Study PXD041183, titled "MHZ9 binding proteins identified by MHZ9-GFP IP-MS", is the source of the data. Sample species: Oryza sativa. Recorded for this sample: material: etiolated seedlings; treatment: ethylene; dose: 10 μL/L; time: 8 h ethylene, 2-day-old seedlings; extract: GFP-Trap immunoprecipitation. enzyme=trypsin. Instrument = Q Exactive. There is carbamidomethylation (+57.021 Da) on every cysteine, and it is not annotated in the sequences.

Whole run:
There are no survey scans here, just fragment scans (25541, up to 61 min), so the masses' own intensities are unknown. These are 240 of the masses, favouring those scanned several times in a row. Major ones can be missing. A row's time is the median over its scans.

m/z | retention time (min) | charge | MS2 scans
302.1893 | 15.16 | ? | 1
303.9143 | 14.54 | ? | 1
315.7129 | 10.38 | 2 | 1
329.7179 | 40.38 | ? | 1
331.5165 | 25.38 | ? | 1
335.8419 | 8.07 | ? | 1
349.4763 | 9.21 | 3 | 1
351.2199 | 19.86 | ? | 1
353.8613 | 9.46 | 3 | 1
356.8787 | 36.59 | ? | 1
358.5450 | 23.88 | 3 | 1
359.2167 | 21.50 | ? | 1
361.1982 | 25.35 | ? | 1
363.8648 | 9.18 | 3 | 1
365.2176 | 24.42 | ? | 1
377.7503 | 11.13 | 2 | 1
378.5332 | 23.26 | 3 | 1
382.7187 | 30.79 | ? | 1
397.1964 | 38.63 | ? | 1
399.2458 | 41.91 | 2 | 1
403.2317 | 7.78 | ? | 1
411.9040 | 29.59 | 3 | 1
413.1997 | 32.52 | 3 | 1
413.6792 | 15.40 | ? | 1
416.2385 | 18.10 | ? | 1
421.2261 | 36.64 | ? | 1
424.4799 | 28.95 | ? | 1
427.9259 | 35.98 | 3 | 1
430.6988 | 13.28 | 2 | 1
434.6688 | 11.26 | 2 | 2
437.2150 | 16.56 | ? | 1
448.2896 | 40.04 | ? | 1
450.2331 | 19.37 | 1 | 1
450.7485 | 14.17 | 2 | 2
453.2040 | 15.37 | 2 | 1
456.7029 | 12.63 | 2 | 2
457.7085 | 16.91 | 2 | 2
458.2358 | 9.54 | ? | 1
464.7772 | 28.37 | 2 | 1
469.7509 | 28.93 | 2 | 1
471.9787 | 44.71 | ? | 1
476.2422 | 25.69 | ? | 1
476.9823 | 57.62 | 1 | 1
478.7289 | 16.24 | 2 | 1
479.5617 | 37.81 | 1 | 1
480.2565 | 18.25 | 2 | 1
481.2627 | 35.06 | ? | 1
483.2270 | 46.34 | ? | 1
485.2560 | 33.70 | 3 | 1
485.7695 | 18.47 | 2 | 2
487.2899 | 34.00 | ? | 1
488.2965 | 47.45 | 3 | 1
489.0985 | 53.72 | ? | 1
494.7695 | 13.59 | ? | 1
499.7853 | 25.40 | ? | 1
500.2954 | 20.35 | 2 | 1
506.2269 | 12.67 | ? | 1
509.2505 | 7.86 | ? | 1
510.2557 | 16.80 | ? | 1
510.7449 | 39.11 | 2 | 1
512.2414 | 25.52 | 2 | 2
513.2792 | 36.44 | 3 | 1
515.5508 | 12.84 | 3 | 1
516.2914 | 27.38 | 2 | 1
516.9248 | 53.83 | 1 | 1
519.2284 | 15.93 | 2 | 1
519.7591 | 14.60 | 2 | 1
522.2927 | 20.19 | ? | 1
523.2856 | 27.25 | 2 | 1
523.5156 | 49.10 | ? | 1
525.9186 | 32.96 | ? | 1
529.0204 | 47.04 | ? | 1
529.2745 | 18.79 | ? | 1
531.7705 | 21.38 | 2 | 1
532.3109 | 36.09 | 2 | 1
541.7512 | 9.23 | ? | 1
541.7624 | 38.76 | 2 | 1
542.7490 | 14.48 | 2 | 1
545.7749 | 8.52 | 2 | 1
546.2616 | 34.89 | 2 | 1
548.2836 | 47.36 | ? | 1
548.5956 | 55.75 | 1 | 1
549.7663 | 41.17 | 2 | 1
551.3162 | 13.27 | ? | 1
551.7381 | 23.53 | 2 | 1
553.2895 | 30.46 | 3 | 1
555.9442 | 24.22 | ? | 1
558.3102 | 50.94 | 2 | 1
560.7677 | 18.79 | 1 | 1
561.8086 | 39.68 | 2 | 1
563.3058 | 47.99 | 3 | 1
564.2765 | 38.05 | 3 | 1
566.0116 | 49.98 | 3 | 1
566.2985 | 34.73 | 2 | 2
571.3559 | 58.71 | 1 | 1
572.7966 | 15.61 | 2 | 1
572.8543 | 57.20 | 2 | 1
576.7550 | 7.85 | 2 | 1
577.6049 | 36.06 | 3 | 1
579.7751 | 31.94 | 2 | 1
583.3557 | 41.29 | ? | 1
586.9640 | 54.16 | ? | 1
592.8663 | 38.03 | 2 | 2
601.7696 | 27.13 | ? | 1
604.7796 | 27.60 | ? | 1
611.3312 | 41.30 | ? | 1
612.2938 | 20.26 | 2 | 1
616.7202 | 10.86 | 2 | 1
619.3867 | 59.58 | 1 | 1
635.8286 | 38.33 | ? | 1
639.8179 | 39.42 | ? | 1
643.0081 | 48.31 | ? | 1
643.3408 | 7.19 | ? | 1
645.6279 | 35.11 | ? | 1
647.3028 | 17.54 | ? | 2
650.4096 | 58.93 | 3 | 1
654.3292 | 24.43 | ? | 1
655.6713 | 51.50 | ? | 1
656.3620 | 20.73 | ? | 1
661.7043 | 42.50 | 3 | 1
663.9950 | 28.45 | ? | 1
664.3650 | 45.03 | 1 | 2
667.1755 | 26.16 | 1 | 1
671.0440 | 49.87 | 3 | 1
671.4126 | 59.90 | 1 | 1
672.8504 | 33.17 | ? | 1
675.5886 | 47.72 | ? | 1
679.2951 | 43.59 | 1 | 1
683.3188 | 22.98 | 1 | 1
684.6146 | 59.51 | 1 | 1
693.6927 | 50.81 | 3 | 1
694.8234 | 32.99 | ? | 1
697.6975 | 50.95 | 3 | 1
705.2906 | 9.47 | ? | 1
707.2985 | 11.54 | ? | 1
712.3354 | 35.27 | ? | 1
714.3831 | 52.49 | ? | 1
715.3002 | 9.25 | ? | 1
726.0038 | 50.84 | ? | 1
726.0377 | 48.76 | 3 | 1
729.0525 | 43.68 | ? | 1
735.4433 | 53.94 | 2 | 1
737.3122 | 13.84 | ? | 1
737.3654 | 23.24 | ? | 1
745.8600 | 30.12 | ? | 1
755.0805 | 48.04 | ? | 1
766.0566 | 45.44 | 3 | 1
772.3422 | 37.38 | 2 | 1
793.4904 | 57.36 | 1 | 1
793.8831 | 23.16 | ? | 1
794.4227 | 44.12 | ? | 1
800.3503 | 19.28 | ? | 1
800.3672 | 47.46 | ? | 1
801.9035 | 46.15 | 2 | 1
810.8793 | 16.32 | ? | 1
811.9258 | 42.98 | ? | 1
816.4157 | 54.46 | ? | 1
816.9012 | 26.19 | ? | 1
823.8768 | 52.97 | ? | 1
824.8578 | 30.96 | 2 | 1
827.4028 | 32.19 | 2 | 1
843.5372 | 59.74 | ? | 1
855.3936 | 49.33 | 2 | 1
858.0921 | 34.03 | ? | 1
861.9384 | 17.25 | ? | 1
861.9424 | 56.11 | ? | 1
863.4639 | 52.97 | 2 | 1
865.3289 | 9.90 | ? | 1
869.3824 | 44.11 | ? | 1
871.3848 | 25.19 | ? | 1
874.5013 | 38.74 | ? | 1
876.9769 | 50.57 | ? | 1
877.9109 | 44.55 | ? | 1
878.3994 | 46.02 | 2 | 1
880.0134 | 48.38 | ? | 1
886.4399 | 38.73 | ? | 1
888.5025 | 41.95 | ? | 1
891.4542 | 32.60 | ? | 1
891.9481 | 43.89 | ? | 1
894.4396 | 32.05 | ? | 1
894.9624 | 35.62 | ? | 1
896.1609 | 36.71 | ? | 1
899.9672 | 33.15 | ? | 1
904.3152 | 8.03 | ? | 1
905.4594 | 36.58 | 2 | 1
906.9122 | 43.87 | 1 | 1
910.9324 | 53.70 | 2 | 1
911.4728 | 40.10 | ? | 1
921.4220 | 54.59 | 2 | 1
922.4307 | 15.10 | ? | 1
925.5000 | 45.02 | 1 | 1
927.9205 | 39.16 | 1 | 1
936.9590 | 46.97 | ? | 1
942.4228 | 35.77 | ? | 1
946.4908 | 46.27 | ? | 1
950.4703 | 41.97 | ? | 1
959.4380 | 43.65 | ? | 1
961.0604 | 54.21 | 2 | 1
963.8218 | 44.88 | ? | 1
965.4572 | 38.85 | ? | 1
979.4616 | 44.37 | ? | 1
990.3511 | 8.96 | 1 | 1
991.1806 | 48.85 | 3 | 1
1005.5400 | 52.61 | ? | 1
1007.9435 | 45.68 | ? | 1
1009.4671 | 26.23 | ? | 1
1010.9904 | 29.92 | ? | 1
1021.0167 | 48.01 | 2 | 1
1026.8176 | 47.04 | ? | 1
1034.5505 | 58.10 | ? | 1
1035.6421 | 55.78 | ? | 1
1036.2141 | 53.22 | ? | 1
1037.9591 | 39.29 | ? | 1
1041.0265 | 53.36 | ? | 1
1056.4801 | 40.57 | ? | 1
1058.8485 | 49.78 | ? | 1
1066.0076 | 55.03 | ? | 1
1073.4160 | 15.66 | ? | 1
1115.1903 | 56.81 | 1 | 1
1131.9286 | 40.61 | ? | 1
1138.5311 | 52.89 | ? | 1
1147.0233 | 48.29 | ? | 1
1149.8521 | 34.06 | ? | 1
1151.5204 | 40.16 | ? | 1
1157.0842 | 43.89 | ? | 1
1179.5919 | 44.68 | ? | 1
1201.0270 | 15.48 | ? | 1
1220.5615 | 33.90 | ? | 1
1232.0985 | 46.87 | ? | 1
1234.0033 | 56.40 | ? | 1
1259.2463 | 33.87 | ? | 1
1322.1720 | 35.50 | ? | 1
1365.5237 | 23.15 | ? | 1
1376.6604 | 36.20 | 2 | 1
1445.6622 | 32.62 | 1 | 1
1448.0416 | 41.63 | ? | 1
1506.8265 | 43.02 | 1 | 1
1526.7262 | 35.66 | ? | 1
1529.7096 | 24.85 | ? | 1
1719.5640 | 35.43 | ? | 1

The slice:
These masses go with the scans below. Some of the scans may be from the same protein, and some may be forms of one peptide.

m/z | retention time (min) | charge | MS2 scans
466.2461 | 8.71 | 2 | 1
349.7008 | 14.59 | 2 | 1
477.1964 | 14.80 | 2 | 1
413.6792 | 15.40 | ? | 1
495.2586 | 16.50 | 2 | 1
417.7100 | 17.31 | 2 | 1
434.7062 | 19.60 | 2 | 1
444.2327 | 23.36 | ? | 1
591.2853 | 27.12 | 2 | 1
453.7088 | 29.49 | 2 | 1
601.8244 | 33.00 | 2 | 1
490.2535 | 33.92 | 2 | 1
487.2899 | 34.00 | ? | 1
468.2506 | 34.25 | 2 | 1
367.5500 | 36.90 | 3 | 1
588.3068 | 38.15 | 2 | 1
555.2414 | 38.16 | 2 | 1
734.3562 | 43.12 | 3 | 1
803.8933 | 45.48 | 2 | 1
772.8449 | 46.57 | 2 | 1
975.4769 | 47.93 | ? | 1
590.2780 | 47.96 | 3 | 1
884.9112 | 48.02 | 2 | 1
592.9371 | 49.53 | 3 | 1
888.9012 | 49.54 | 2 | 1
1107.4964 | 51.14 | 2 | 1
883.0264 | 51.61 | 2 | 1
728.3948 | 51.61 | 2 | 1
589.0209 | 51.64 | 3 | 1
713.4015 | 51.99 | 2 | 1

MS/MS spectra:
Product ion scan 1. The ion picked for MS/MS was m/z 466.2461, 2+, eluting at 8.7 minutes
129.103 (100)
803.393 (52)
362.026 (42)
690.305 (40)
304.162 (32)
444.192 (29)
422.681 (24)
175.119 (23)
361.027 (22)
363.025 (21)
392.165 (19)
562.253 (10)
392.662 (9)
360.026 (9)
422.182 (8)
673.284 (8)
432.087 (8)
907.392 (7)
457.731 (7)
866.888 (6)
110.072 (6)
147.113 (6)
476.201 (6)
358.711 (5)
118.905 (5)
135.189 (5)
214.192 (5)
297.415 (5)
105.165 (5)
Peptide call: KLQEEER, low, 40%; alternatively KLEEQER, very low, 35%; alternatively KLAEDAER, very low, 15%
Peaks accounted for, taking the likeliest candidate: {"y1+": 175.119, "a2+": 214.192, "y2+": 304.162, "prec-NH3++": 457.731, "y4+": 562.253, "y5-NH3+": 673.284, "y5+": 690.305, "y6+": 803.393}

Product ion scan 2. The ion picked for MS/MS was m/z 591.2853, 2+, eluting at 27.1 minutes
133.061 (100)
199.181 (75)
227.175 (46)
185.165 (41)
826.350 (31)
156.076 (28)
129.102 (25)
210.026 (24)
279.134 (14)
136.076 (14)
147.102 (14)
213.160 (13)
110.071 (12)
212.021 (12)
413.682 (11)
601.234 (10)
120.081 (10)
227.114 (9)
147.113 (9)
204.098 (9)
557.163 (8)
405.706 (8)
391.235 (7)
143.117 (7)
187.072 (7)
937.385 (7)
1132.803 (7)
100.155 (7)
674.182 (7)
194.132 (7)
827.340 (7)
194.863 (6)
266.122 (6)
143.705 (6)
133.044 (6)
Peptide call: LLEPQDCVAH, very high, 99%
Peaks accounted for: {"immonium H": 110.071, "immonium C(cam)": 133.044, "y1+": 156.076, "a2+": 199.181, "y2+": 227.114, "b2+": 227.175, "y7++": 413.682, "y5+": 601.234, "y7+": 826.350, "y8-H2O+": 937.385}

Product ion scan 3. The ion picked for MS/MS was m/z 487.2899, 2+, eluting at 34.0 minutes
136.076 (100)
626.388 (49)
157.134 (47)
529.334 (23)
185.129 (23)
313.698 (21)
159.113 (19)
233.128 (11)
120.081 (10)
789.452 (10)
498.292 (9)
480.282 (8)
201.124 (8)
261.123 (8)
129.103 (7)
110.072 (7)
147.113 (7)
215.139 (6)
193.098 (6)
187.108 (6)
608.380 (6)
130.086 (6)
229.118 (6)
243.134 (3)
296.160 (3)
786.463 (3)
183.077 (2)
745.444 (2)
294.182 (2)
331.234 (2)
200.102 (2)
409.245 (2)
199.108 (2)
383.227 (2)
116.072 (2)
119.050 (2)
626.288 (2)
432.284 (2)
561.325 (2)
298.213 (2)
Peptide call: ALYPPTLAK, high, 95%
Peaks accounted for: {"y1-H2O+": 129.103, "y1-NH3+": 130.086, "immonium Y": 136.076, "y1+": 147.113, "a2+": 157.134, "b2+": 185.129, "int PT": 199.108, "y2-NH3+": 201.124, "int TL": 215.139, "int YP-CO": 233.128, "int YP": 261.123, "int PPT": 296.160, "y6++": 313.698, "y3+": 331.234, "int PTLA": 383.227, "int PPTL": 409.245, "y4+": 432.284, "int PPTLA": 480.282, "y5+": 529.334, "y6-H2O+": 608.380, "y6+": 626.388, "y7+": 789.452}

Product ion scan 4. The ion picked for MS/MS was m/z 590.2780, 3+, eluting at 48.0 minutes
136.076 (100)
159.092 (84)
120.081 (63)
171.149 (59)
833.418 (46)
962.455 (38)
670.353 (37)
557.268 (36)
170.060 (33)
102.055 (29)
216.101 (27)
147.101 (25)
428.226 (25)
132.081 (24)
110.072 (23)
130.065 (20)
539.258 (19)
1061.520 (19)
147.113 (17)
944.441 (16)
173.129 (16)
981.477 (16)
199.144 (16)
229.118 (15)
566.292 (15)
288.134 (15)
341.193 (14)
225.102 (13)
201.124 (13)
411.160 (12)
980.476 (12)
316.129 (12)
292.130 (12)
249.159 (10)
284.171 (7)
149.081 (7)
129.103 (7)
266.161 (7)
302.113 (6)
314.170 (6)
Peptide call: WETSGFVEYIESGHK, very high, 99%
Peaks accounted for: {"immonium E": 102.055, "immonium H": 110.072, "immonium F": 120.081, "y1-H2O+": 129.103, "immonium Y": 136.076, "y1+": 147.113, "immonium W": 159.092, "int VE-CO": 201.124, "int VE": 229.118, "y2-H2O+": 266.161, "y2+": 284.171, "a2+": 288.134, "int SGF": 292.130, "b2+": 316.129, "y3+": 341.193, "int ESGH": 411.160, "y4+": 428.226, "y5-H2O+": 539.258, "y5+": 557.268, "y6+": 670.353, "y7+": 833.418, "y8-H2O+": 944.441, "y8+": 962.455, "y9+": 1061.520}

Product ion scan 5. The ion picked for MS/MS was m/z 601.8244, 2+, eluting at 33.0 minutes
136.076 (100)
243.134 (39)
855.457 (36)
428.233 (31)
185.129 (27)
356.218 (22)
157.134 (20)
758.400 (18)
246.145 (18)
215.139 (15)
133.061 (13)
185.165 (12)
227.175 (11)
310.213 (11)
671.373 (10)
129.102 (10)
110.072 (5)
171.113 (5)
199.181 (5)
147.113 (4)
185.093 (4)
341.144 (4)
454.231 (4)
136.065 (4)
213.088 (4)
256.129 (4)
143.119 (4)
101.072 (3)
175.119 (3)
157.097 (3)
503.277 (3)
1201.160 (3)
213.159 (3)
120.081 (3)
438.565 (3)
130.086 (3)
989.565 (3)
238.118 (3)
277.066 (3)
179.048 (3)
Peptide call: IAYPSAPDQLK, very high, 99%
Peaks accounted for: {"immonium Q": 101.072, "y1-H2O+": 129.102, "y1-NH3+": 130.086, "immonium Y": 136.076, "y1+": 147.113, "int PS-CO": 157.097, "a2+": 157.134, "int PS": 185.093, "b2+": 185.129, "int PD": 213.088, "int PSA-H2O": 238.118, "int PSA": 256.129, "int PDQ": 341.144, "y8++": 428.233, "int PDQL": 454.231, "y6+": 671.373, "y7+": 758.400, "y8+": 855.457}

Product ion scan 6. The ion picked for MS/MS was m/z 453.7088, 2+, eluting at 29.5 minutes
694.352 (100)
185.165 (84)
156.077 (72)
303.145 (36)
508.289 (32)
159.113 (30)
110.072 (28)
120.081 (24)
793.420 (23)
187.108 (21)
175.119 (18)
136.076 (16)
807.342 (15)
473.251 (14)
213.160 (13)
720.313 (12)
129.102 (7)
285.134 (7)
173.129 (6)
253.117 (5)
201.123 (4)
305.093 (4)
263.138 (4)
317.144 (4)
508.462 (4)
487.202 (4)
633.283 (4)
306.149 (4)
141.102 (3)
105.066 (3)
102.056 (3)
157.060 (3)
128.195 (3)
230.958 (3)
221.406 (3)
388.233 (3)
Peptide call: VSSCGLFH, very high, 99%
Peaks accounted for: {"immonium H": 110.072, "immonium F": 120.081, "y1+": 156.077, "a2+": 159.113, "b2+": 187.108, "y2-H2O+": 285.134, "y2+": 303.145, "int SCG": 305.093, "y5++": 317.144, "y4+": 473.251, "y5+": 633.283, "y6+": 720.313, "y7+": 807.342}

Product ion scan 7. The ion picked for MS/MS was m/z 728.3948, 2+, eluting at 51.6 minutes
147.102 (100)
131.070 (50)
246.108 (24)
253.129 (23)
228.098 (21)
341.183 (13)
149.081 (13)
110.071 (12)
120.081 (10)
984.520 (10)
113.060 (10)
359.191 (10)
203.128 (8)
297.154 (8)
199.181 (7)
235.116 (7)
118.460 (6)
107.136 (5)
Peptide call: SGTLIDAIGIYVHP, high, 90%
Peaks accounted for: {"immonium H": 110.071, "b3-H2O+": 228.098, "b3+": 246.108, "y2+": 253.129, "b4-H2O+": 341.183, "b4+": 359.191, "y9+": 984.520}

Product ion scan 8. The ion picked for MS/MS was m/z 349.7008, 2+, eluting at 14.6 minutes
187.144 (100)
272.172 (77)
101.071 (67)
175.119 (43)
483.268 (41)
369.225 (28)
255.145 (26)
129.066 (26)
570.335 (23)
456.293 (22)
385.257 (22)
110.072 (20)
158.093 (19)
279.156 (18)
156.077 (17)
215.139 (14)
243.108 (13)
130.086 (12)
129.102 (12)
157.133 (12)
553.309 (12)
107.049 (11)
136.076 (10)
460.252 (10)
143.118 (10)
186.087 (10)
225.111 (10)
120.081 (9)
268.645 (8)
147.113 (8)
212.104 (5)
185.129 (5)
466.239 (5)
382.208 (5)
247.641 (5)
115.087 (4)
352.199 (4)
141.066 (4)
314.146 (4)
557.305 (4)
Peptide call: GANAIPR, very high, 98%
Peaks accounted for: {"a2+": 101.071, "b2+": 129.066, "int AI-CO": 157.133, "y1-NH3+": 158.093, "y1+": 175.119, "int AI": 185.129, "int AN": 186.087, "b3+": 243.108, "y2-NH3+": 255.145, "y2+": 272.172, "b4+": 314.146, "y3+": 385.257, "y4+": 456.293, "y5-NH3+": 553.309, "y5+": 570.335}

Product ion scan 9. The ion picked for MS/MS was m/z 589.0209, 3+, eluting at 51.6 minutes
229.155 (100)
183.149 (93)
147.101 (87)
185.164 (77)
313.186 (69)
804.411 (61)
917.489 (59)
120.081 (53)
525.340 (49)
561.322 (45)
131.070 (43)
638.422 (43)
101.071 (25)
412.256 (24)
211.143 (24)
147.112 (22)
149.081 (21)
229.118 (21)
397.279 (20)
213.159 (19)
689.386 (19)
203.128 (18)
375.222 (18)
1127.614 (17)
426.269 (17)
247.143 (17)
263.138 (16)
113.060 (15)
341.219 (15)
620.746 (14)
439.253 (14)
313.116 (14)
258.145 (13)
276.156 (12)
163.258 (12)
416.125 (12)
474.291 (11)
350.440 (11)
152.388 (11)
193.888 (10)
Peptide call: VLQALIPILDQSVVEK, very high, 99%
Peaks accounted for: {"immonium Q": 101.071, "y1+": 147.112, "int IP-CO": 183.149, "a2+": 185.164, "int IP": 211.143, "b2+": 213.159, "int LD": 229.118, "y2-H2O+": 258.145, "y2+": 276.156, "int LQA": 313.186, "b3+": 341.219, "y3+": 375.222, "b4+": 412.256, "int LQAL": 426.269, "int PILD": 439.253, "y4+": 474.291, "b5+": 525.340, "y5+": 561.322, "b6+": 638.422, "y6+": 689.386, "y7+": 804.411, "y8+": 917.489, "y10+": 1127.614}

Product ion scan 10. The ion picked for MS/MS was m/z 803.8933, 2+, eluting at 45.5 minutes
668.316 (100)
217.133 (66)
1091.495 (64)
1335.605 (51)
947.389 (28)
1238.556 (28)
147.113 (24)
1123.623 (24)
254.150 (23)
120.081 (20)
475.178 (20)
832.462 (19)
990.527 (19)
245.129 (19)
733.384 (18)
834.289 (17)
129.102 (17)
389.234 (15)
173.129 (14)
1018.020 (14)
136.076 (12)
Peptide call: ASLPFDDQCAILEK, high, 90%
Peaks accounted for: {"immonium F": 120.081, "y1-H2O+": 129.102, "y1+": 147.113, "b3-H2O+": 254.150, "y3+": 389.234, "int PFDD": 475.178, "y11++": 668.316, "y6+": 733.384, "y9+": 1091.495, "y10+": 1238.556, "y11+": 1335.605}

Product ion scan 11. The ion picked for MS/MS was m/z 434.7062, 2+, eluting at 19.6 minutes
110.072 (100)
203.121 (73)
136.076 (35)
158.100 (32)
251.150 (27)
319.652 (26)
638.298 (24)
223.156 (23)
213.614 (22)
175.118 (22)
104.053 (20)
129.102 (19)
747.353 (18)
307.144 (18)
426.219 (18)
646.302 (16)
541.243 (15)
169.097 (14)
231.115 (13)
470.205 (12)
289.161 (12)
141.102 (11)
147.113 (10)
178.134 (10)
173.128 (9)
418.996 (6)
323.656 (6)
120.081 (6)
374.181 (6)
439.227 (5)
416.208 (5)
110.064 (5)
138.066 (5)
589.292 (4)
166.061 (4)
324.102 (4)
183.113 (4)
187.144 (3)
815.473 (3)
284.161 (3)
Peptide call: MVPAYCK, very high, 98%
Peaks accounted for: {"immonium M": 104.053, "y1-H2O+": 129.102, "immonium Y": 136.076, "y1+": 147.113, "a2+": 203.121, "b2+": 231.115, "y2+": 307.144, "y5++": 319.652, "y3+": 470.205, "y4+": 541.243, "y5+": 638.298}

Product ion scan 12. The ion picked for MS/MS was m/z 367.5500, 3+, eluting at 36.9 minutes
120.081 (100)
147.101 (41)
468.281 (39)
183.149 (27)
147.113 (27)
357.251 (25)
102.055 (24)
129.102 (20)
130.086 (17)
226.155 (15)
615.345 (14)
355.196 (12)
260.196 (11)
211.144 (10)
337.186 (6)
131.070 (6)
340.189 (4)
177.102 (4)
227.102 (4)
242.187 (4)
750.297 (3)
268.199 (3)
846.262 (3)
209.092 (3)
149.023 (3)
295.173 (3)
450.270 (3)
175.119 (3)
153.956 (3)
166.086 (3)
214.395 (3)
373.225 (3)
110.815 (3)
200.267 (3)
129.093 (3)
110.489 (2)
Peptide call: KPELFEPLK, very high, 99%
Peaks accounted for: {"immonium E": 102.055, "immonium F": 120.081, "y1-H2O+": 129.102, "y1-NH3+": 130.086, "y1+": 147.113, "int PL-CO": 183.149, "int PE-H2O": 209.092, "int PL": 211.144, "b2+": 226.155, "int PE": 227.102, "y2-H2O+": 242.187, "y2+": 260.196, "b3-H2O+": 337.186, "int PEL": 340.189, "b3+": 355.196, "y3+": 357.251, "b4-H2O+": 450.270, "b4+": 468.281, "b5+": 615.345}

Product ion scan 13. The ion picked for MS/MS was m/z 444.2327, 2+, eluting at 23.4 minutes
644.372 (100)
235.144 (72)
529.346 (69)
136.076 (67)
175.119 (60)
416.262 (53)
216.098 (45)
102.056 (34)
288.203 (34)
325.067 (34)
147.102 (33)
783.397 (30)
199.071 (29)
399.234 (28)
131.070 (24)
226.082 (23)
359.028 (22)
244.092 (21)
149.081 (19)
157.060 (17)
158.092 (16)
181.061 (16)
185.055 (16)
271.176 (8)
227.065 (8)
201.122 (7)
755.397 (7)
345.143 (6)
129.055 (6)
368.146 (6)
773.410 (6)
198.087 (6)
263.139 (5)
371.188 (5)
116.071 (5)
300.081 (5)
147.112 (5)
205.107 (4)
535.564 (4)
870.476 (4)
Peptide call: NEDIQLR, very high, 99%
Peaks accounted for: {"immonium E": 102.056, "y1-NH3+": 158.092, "y1+": 175.119, "a2+": 216.098, "b2-H2O+": 226.082, "b2-NH3+": 227.065, "b2+": 244.092, "y2-NH3+": 271.176, "y2+": 288.203, "y3-NH3+": 399.234, "y3+": 416.262, "y4+": 529.346, "y5+": 644.372, "y6+": 773.410}

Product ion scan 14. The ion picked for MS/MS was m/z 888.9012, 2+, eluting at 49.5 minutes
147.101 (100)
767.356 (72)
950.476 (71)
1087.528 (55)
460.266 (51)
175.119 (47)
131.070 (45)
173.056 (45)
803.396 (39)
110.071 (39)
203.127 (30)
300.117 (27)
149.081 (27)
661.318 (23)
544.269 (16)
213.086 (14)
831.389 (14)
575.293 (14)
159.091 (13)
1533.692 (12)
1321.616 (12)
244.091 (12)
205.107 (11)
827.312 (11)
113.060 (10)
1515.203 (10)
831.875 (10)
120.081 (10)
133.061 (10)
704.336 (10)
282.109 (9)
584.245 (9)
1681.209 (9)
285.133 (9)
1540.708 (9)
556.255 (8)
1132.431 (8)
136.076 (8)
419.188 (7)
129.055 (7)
Peptide call: DGAPDSFHFVEDWVR, very high, 99%
Peaks accounted for: {"immonium H": 110.071, "immonium F": 120.081, "immonium W": 159.091, "b2+": 173.056, "y1+": 175.119, "int PD": 213.086, "b3+": 244.091, "int PDS-H2O": 282.109, "int FH": 285.133, "int PDS": 300.117, "y3+": 460.266, "y8++": 544.269, "y4+": 575.293, "int PDSFH": 584.245, "y10++": 661.318, "y5+": 704.336, "y12++": 767.356, "y6+": 803.396, "y14++": 831.389, "y7+": 950.476, "y8+": 1087.528, "y10+": 1321.616, "y12+": 1533.692}

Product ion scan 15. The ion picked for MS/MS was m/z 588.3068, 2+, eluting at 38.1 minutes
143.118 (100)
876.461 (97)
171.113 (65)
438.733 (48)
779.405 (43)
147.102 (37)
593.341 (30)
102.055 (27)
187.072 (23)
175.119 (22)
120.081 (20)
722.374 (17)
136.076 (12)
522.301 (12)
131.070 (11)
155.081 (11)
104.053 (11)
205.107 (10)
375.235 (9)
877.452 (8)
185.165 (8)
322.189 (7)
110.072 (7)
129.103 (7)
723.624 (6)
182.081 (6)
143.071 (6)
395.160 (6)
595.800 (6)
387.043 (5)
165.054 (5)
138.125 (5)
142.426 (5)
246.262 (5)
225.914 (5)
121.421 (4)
Peptide call: GLEPGEAFTVR, very high, 99%
Peaks accounted for: {"immonium E": 102.055, "immonium F": 120.081, "a2+": 143.118, "int PG": 155.081, "b2+": 171.113, "y1+": 175.119, "int GE": 187.072, "y3+": 375.235, "y8++": 438.733, "y4+": 522.301, "y5+": 593.341, "y7+": 779.405, "y8+": 876.461}

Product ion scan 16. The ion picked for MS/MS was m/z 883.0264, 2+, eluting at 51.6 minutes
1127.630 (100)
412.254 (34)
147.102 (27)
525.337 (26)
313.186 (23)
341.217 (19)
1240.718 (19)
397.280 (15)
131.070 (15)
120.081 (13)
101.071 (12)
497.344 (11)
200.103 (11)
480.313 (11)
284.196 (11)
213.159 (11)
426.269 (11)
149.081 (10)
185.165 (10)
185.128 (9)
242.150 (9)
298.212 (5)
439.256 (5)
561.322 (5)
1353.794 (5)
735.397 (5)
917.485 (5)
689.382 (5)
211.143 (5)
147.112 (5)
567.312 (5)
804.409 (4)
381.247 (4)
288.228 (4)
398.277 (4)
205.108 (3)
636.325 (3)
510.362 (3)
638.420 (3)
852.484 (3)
Same neutral mass as scan 9, at another charge and at about the same time. Recurring here: that scan's b5+, b6+, y1+, y5+, y6+, y7+, y8+ and y10+.
Peptide call: VLQALIPILDQSVVEK, very high, 99%
Peaks accounted for: {"immonium Q": 101.071, "y1+": 147.112, "int AL": 185.128, "a2+": 185.165, "int QA": 200.103, "int IP": 211.143, "b2+": 213.159, "int LQ": 242.150, "int ALI": 298.212, "int LQA": 313.186, "b3+": 341.217, "b4+": 412.254, "int LQAL": 426.269, "int PILD": 439.256, "a5+": 497.344, "b5+": 525.337, "y5+": 561.322, "int PILDQ": 567.312, "b6+": 638.420, "y6+": 689.382, "y7+": 804.409, "y8+": 917.485, "y10+": 1127.630, "y11+": 1240.718, "y12+": 1353.794}

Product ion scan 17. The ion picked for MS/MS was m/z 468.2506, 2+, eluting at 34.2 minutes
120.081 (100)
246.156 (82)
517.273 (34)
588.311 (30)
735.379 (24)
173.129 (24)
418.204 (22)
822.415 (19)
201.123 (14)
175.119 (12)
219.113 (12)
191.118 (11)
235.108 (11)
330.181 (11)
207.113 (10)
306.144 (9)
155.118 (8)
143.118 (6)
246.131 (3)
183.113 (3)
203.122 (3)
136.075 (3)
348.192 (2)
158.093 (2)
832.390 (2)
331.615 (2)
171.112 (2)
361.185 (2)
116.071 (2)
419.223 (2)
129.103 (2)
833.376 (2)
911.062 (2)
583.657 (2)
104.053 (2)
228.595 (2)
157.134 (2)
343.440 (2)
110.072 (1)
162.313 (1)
Peptide call: LSFAVGDAR, very high, 99%
Peaks accounted for: {"immonium F": 120.081, "int AV-CO": 143.118, "y1-NH3+": 158.093, "int AV": 171.112, "a2+": 173.129, "y1+": 175.119, "b2-H2O+": 183.113, "int FA-CO": 191.118, "b2+": 201.123, "int SF-CO": 207.113, "int FA": 219.113, "int SF": 235.108, "y2+": 246.156, "int SFA": 306.144, "b3-H2O+": 330.181, "b3+": 348.192, "y3+": 361.185, "y4+": 418.204, "y5+": 517.273, "y6+": 588.311, "y7+": 735.379, "y8+": 822.415}

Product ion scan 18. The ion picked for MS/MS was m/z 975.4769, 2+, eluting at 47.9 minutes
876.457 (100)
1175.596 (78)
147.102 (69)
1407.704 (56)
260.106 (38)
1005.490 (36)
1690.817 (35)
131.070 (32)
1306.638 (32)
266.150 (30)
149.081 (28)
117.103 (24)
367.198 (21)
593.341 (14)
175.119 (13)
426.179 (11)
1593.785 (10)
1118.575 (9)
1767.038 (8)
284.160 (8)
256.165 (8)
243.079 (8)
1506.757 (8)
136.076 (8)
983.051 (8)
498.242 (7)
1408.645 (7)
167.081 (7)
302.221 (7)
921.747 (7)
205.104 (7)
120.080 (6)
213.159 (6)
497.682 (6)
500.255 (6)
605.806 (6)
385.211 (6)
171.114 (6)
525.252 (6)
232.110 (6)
Compared with scan 15, the neutral mass is about 774.34 Da heavier. The peaks in common include scan 15's y1+, y5+ and y8+.
Peptide call: VCPSVTMGLEPGEAFTVR, very high, 99%
Peaks accounted for: {"immonium F": 120.080, "int GL": 171.114, "y1+": 175.119, "a2+": 232.110, "b2+": 260.106, "int PSV-H2O": 266.150, "int PSV": 284.160, "b4-H2O+": 426.179, "b5-H2O+": 525.252, "y5+": 593.341, "y8+": 876.457, "y9+": 1005.490, "y10+": 1118.575, "y11+": 1175.596, "y12+": 1306.638, "y13+": 1407.704, "y14+": 1506.757, "y15+": 1593.785, "y16+": 1690.817}

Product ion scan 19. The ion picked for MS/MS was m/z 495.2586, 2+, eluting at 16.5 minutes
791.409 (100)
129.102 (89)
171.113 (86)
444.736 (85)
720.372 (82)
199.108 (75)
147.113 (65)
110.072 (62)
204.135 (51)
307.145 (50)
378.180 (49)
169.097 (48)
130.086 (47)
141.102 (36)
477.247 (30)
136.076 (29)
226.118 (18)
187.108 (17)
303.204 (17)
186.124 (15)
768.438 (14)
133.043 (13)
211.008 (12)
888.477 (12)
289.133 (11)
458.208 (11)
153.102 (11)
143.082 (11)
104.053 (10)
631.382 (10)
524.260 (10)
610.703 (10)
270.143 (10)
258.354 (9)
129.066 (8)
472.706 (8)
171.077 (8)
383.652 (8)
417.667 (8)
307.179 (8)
Peptide call: TPAGSVVACK, very high, 99%
Peaks accounted for: {"int AG": 129.066, "y1-H2O+": 129.102, "y1-NH3+": 130.086, "immonium C(cam)": 133.043, "int PA-CO": 141.102, "y1+": 147.113, "int PA": 169.097, "a2+": 171.113, "int SV": 187.108, "b2+": 199.108, "int PAG": 226.118, "b3+": 270.143, "y2-H2O+": 289.133, "y2+": 307.145, "y3+": 378.180, "y9++": 444.736, "y4+": 477.247, "y7+": 720.372, "y8+": 791.409, "y9+": 888.477}

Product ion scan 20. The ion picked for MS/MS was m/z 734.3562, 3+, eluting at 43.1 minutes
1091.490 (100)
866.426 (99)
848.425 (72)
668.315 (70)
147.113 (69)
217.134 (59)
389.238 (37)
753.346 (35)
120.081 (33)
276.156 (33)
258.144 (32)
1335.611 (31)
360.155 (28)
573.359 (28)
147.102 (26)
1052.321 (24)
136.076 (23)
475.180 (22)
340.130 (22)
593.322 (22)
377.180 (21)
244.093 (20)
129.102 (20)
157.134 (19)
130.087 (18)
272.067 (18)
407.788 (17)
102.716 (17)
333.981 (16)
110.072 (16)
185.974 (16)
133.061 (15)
Against scan 10, the neutral mass is about 594.27 Da heavier. The peaks in common include that scan's y1+, y3+, y9+, y11+ and y11++.
Peptide call: VQTEHASLPFDDQCAILEK, high, 90%
Peaks accounted for: {"immonium H": 110.072, "immonium F": 120.081, "y1-H2O+": 129.102, "y1-NH3+": 130.087, "y1+": 147.113, "int DQ": 244.093, "y2-H2O+": 258.144, "y2+": 276.156, "int PFD": 360.155, "b7++": 377.180, "y3+": 389.238, "int PFDD": 475.180, "y5+": 573.359, "y11++": 668.315, "b7+": 753.346, "b8-H2O+": 848.425, "b8+": 866.426, "y9+": 1091.490, "y11+": 1335.611}

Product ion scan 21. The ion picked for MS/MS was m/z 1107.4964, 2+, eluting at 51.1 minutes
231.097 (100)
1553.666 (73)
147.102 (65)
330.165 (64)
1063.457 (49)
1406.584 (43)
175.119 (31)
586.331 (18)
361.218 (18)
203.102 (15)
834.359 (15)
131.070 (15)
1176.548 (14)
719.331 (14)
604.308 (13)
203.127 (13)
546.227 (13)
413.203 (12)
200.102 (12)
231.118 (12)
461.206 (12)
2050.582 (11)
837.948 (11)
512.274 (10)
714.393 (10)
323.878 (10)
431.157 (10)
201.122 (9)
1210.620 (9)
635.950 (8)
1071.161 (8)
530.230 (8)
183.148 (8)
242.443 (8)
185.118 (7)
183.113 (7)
Peptide call: TEVMSIFDDLTQDDQDSVR, very high, 99%
Peaks accounted for: {"y1+": 175.119, "int SI-H2O": 183.113, "int SI": 201.122, "a2+": 203.102, "b2+": 231.097, "int VM": 231.118, "b3+": 330.165, "y3+": 361.218, "b4+": 461.206, "b5-H2O+": 530.230, "y5+": 604.308, "y6+": 719.331, "y7+": 834.359, "y9+": 1063.457, "y10+": 1176.548, "y13+": 1553.666}

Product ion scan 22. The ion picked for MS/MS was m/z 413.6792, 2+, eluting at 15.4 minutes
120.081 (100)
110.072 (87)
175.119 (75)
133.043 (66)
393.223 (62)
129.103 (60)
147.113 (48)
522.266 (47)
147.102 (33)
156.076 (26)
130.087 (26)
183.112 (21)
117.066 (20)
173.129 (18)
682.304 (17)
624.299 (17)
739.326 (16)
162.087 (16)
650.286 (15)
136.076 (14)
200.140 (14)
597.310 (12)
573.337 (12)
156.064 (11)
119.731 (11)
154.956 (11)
Peptide call: SGCEAFR, very high, 98%
Peaks accounted for: {"a2+": 117.066, "immonium F": 120.081, "immonium C(cam)": 133.043, "y1+": 175.119, "y3+": 393.223, "y4+": 522.266, "y5+": 682.304, "y6+": 739.326}

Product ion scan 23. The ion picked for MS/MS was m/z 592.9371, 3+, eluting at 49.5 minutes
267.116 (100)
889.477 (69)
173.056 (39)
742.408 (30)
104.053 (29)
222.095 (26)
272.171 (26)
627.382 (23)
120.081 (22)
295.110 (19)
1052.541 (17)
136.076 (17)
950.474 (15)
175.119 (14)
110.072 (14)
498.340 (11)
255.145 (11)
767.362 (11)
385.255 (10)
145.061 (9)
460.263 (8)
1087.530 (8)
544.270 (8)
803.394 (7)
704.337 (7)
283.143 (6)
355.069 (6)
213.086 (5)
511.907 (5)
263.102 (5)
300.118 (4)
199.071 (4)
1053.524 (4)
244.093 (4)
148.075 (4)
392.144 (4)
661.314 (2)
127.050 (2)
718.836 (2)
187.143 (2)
The same neutral mass as scan 14, at another charge and at about the same time. Recurring here: scan 14's y1+, y3+, y5+, y7+, y8+, y8++, y10++ and y12++.
Peptide call: DGAPDSFHFVEDWVR, very high, 99%
Peaks accounted for: {"immonium H": 110.072, "immonium F": 120.081, "a2+": 145.061, "b2+": 173.056, "y1+": 175.119, "b3+": 244.093, "int PDS": 300.118, "y3+": 460.263, "y12+++": 511.907, "y8++": 544.270, "y10++": 661.314, "y5+": 704.337, "y11++": 718.836, "y12++": 767.362, "y7+": 950.474, "y8+": 1087.530}

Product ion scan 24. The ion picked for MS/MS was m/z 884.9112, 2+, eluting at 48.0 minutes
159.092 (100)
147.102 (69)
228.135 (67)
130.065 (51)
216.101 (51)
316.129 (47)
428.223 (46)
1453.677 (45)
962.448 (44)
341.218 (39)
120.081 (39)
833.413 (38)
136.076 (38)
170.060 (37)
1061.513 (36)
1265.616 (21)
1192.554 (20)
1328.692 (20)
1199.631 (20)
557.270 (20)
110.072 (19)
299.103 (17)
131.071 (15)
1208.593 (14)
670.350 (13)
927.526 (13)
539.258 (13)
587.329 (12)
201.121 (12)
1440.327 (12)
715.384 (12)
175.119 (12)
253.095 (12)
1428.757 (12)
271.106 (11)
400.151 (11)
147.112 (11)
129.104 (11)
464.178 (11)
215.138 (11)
The same neutral mass as scan 4, in a different charge state and at about the same time. Shared peaks include scan 4's b2+, y1+, y4+, y5+, y6+, y7+, y8+ and y9+.
Peptide call: WETSGFVEYIESGHK, very high, 99%
Peaks accounted for: {"immonium H": 110.072, "immonium F": 120.081, "immonium Y": 136.076, "y1+": 147.112, "immonium W": 159.092, "b2+": 316.129, "y4+": 428.223, "y5-H2O+": 539.258, "y5+": 557.270, "y6+": 670.350, "y7+": 833.413, "y8+": 962.448, "y9+": 1061.513, "y10+": 1208.593, "y11+": 1265.616, "y13+": 1453.677}

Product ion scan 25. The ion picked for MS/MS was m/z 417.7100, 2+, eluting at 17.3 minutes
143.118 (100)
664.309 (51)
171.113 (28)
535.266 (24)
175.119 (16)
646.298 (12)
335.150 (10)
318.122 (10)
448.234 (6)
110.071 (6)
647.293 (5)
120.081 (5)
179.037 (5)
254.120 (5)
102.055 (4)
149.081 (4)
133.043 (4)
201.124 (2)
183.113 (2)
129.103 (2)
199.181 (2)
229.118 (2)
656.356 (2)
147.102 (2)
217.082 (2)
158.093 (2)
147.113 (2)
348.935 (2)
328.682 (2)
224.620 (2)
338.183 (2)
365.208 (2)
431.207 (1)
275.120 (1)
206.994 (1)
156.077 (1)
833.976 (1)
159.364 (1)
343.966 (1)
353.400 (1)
Peptide call: AVESLCR, very high, 99%
Peaks accounted for: {"immonium E": 102.055, "immonium C(cam)": 133.043, "a2+": 143.118, "y1-NH3+": 158.093, "b2+": 171.113, "y1+": 175.119, "int SL-H2O": 183.113, "int SL": 201.124, "int ES": 217.082, "int VE": 229.118, "y2-NH3+": 318.122, "y2+": 335.150, "y3-NH3+": 431.207, "y3+": 448.234, "y4+": 535.266, "y5-H2O+": 646.298, "y5+": 664.309}

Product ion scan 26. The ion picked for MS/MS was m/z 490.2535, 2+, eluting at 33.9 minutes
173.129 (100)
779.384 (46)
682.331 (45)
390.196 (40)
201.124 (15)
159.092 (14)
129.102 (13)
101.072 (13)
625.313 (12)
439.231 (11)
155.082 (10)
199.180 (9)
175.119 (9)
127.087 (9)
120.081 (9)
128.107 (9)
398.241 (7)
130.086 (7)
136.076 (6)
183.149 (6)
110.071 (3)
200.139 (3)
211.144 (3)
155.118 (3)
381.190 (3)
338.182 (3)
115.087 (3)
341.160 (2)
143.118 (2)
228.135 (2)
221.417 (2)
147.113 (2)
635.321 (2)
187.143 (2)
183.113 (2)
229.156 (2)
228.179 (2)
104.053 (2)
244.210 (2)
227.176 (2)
Peptide call: TVPGWTYR, very high, 99%
Peaks accounted for: {"int PG-CO": 127.087, "immonium Y": 136.076, "int PG": 155.082, "immonium W": 159.092, "a2+": 173.129, "y1+": 175.119, "b2-H2O+": 183.113, "b2+": 201.124, "y2+": 338.182, "int PGW": 341.160, "y6-H2O++": 381.190, "y6++": 390.196, "y3+": 439.231, "y4+": 625.313, "y5+": 682.331, "y6+": 779.384}

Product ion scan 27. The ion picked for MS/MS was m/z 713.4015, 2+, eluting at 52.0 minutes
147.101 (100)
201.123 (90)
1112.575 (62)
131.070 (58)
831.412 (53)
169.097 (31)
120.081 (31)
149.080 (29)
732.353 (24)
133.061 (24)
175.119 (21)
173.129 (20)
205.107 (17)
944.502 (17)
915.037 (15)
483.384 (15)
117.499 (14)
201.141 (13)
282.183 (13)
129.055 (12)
Peptide call: SLLPAIVELAEDR, very high, 99%
Peaks accounted for: {"int PA": 169.097, "a2+": 173.129, "y1+": 175.119, "b2+": 201.123, "int LPA": 282.183, "y6+": 732.353, "y7+": 831.412, "y8+": 944.502}

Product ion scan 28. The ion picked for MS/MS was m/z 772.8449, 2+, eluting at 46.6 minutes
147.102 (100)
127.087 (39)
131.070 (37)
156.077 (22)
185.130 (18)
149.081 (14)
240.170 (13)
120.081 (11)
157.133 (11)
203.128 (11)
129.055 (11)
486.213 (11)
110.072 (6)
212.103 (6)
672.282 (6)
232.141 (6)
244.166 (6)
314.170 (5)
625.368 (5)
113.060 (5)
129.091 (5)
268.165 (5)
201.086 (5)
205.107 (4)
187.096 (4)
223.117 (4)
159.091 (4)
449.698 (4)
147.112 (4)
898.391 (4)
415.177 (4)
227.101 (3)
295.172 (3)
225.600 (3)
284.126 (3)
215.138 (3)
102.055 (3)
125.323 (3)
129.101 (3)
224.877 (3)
Peptide call: LAEEFGPEWAMQH, very high, 99%
Peaks accounted for: {"immonium E": 102.055, "immonium H": 110.072, "immonium F": 120.081, "y1+": 156.077, "a2+": 157.133, "immonium W": 159.091, "b2+": 185.130, "int GPE": 284.126, "b3+": 314.170, "y3+": 415.177, "y7++": 449.698, "y4+": 486.213, "y7+": 898.391}

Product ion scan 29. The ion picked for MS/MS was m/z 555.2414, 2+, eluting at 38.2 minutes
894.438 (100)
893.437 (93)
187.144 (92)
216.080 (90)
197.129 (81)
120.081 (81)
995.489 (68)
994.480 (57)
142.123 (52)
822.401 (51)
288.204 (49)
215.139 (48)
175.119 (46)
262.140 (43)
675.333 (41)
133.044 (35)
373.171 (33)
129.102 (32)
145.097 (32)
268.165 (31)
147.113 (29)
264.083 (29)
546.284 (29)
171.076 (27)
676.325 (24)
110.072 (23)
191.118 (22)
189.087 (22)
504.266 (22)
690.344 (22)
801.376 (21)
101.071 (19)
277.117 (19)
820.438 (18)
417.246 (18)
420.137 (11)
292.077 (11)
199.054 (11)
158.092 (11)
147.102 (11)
Peptide call: CMQWLEDK, very high, 99%
Peaks accounted for: {"immonium Q": 101.071, "y1-H2O+": 129.102, "a1+": 133.044, "y1+": 147.113, "y2+": 262.140, "a2+": 264.083, "b2+": 292.077, "y3-H2O+": 373.171, "b3+": 420.137, "y4+": 504.266, "y5+": 690.344, "y6-NH3+": 801.376}

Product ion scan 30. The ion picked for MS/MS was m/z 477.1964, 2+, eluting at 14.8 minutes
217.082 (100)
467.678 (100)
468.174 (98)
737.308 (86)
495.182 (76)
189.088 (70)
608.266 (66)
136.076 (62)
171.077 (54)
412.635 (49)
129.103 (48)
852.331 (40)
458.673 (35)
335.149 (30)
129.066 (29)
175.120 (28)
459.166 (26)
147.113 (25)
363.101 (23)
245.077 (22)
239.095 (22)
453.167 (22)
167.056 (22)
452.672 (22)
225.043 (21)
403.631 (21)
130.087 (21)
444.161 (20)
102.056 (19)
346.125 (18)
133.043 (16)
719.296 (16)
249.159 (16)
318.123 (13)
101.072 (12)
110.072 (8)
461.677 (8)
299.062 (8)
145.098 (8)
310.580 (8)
Peptide call: TDELCCR, very high, 99%
Peaks accounted for: {"immonium E": 102.056, "immonium C(cam)": 133.043, "y1+": 175.120, "a2+": 189.088, "b2+": 217.082, "y2+": 335.149, "b3+": 346.125, "y3+": 495.182, "y4+": 608.266, "y5-H2O+": 719.296, "y5+": 737.308, "y6+": 852.331}

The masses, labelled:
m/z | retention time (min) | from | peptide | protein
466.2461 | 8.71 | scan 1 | KLQEEER (only a guess) | 40S ribosomal protein S17-4, putative, expressed (Q7XEQ3), if the peptide is right
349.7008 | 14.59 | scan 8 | GANAIPR | Os01g0611000 protein (Q0JLB5)
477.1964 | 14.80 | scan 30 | TDELCCR | Os01g0839900 protein (A0A8J8Y991)
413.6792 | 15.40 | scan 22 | SGCEAFR | Os01g0839900 protein (A0A8J8Y991)
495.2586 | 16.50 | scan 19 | TPAGSVVACK | Os01g0839900 protein (A0A8J8Y991)
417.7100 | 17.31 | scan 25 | AVESLCR | Os09g0249700 protein (A3BWG1)
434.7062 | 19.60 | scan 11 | MVPAYCK | Carbonic anhydrase (Q0JKY8)
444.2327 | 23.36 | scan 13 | NEDIQLR | Os09g0249700 protein (A3BWG1)
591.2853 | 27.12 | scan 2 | LLEPQDCVAH | Os09g0249700 protein (A3BWG1)
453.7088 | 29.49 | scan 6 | VSSCGLFH | Os09g0249700 protein (A3BWG1)
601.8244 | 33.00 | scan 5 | IAYPSAPDQLK | Os09g0249700 protein (A3BWG1)
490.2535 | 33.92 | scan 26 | TVPGWTYR | Os01g0611000 protein (Q0JLB5)
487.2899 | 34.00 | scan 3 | ALYPPTLAK | Os01g0611000 protein (Q0JLB5)
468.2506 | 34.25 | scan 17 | LSFAVGDAR | Os01g0611000 protein (Q0JLB5)
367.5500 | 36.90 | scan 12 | KPELFEPLK | Carbonic anhydrase (Q0JKY8)
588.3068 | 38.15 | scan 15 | GLEPGEAFTVR | Carbonic anhydrase (Q0JKY8)
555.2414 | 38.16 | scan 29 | CMQWLEDK | Os09g0249700 protein (A3BWG1)
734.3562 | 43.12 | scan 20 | VQTEHASLPFDDQCAILEK | Carbonic anhydrase (Q0JKY8)
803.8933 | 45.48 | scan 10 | ASLPFDDQCAILEK | Carbonic anhydrase (Q0JKY8)
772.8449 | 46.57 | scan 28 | LAEEFGPEWAMQH | Os09g0249700 protein (A3BWG1)
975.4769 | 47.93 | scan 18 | VCPSVTMGLEPGEAFTVR | Carbonic anhydrase (Q0JKY8)
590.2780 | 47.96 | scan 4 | WETSGFVEYIESGHK | Os01g0611000 protein (Q0JLB5)
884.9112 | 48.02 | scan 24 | WETSGFVEYIESGHK | Os01g0611000 protein (Q0JLB5)
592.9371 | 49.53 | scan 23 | DGAPDSFHFVEDWVR | Carbonic anhydrase (Q0JKY8)
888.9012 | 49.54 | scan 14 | DGAPDSFHFVEDWVR | Carbonic anhydrase (Q0JKY8)
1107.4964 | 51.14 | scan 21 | TEVMSIFDDLTQDDQDSVR | Os09g0249700 protein (A3BWG1)
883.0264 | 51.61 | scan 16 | VLQALIPILDQSVVEK | Os09g0249700 protein (A3BWG1)
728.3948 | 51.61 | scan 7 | SGTLIDAIGIYVHP | SALT
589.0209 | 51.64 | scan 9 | VLQALIPILDQSVVEK | Os09g0249700 protein (A3BWG1)
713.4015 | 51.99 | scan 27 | SLLPAIVELAEDR | Os09g0249700 protein (A3BWG1)

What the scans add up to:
- Scans 2, 5, 6, 9, 13, 16, 21, 25, 27, 28 and 29: 10 peptides of Os09g0249700 protein (Os09g0249700, A3BWG1). These scans cover residues 20-26, 106-112, 143-161, 201-219, 232-241, 397-409, 441-448, 463-475 and 537-552 of its 587 residues.
- Scans 3, 4, 8, 17, 24 and 26: 5 peptides of Os01g0611000 protein (Os01g0611000, Q0JLB5). These scans cover residues 76-97, 210-218 and 298-314 of its 399 residues.
- Scans 10, 11, 12, 14, 15, 18, 20 and 23: 7 peptides of Carbonic anhydrase (Os01g0639900, Q0JKY8). These scans cover residues 102-110, 127-144, 149-155, 196-210 and 219-237 of its 281 residues.
- Scans 19, 22 and 30: 3 peptides of Os01g0839900 protein (Os01g0839900, A0A8J8Y991). These scans cover residues 173-196 of its 247 residues.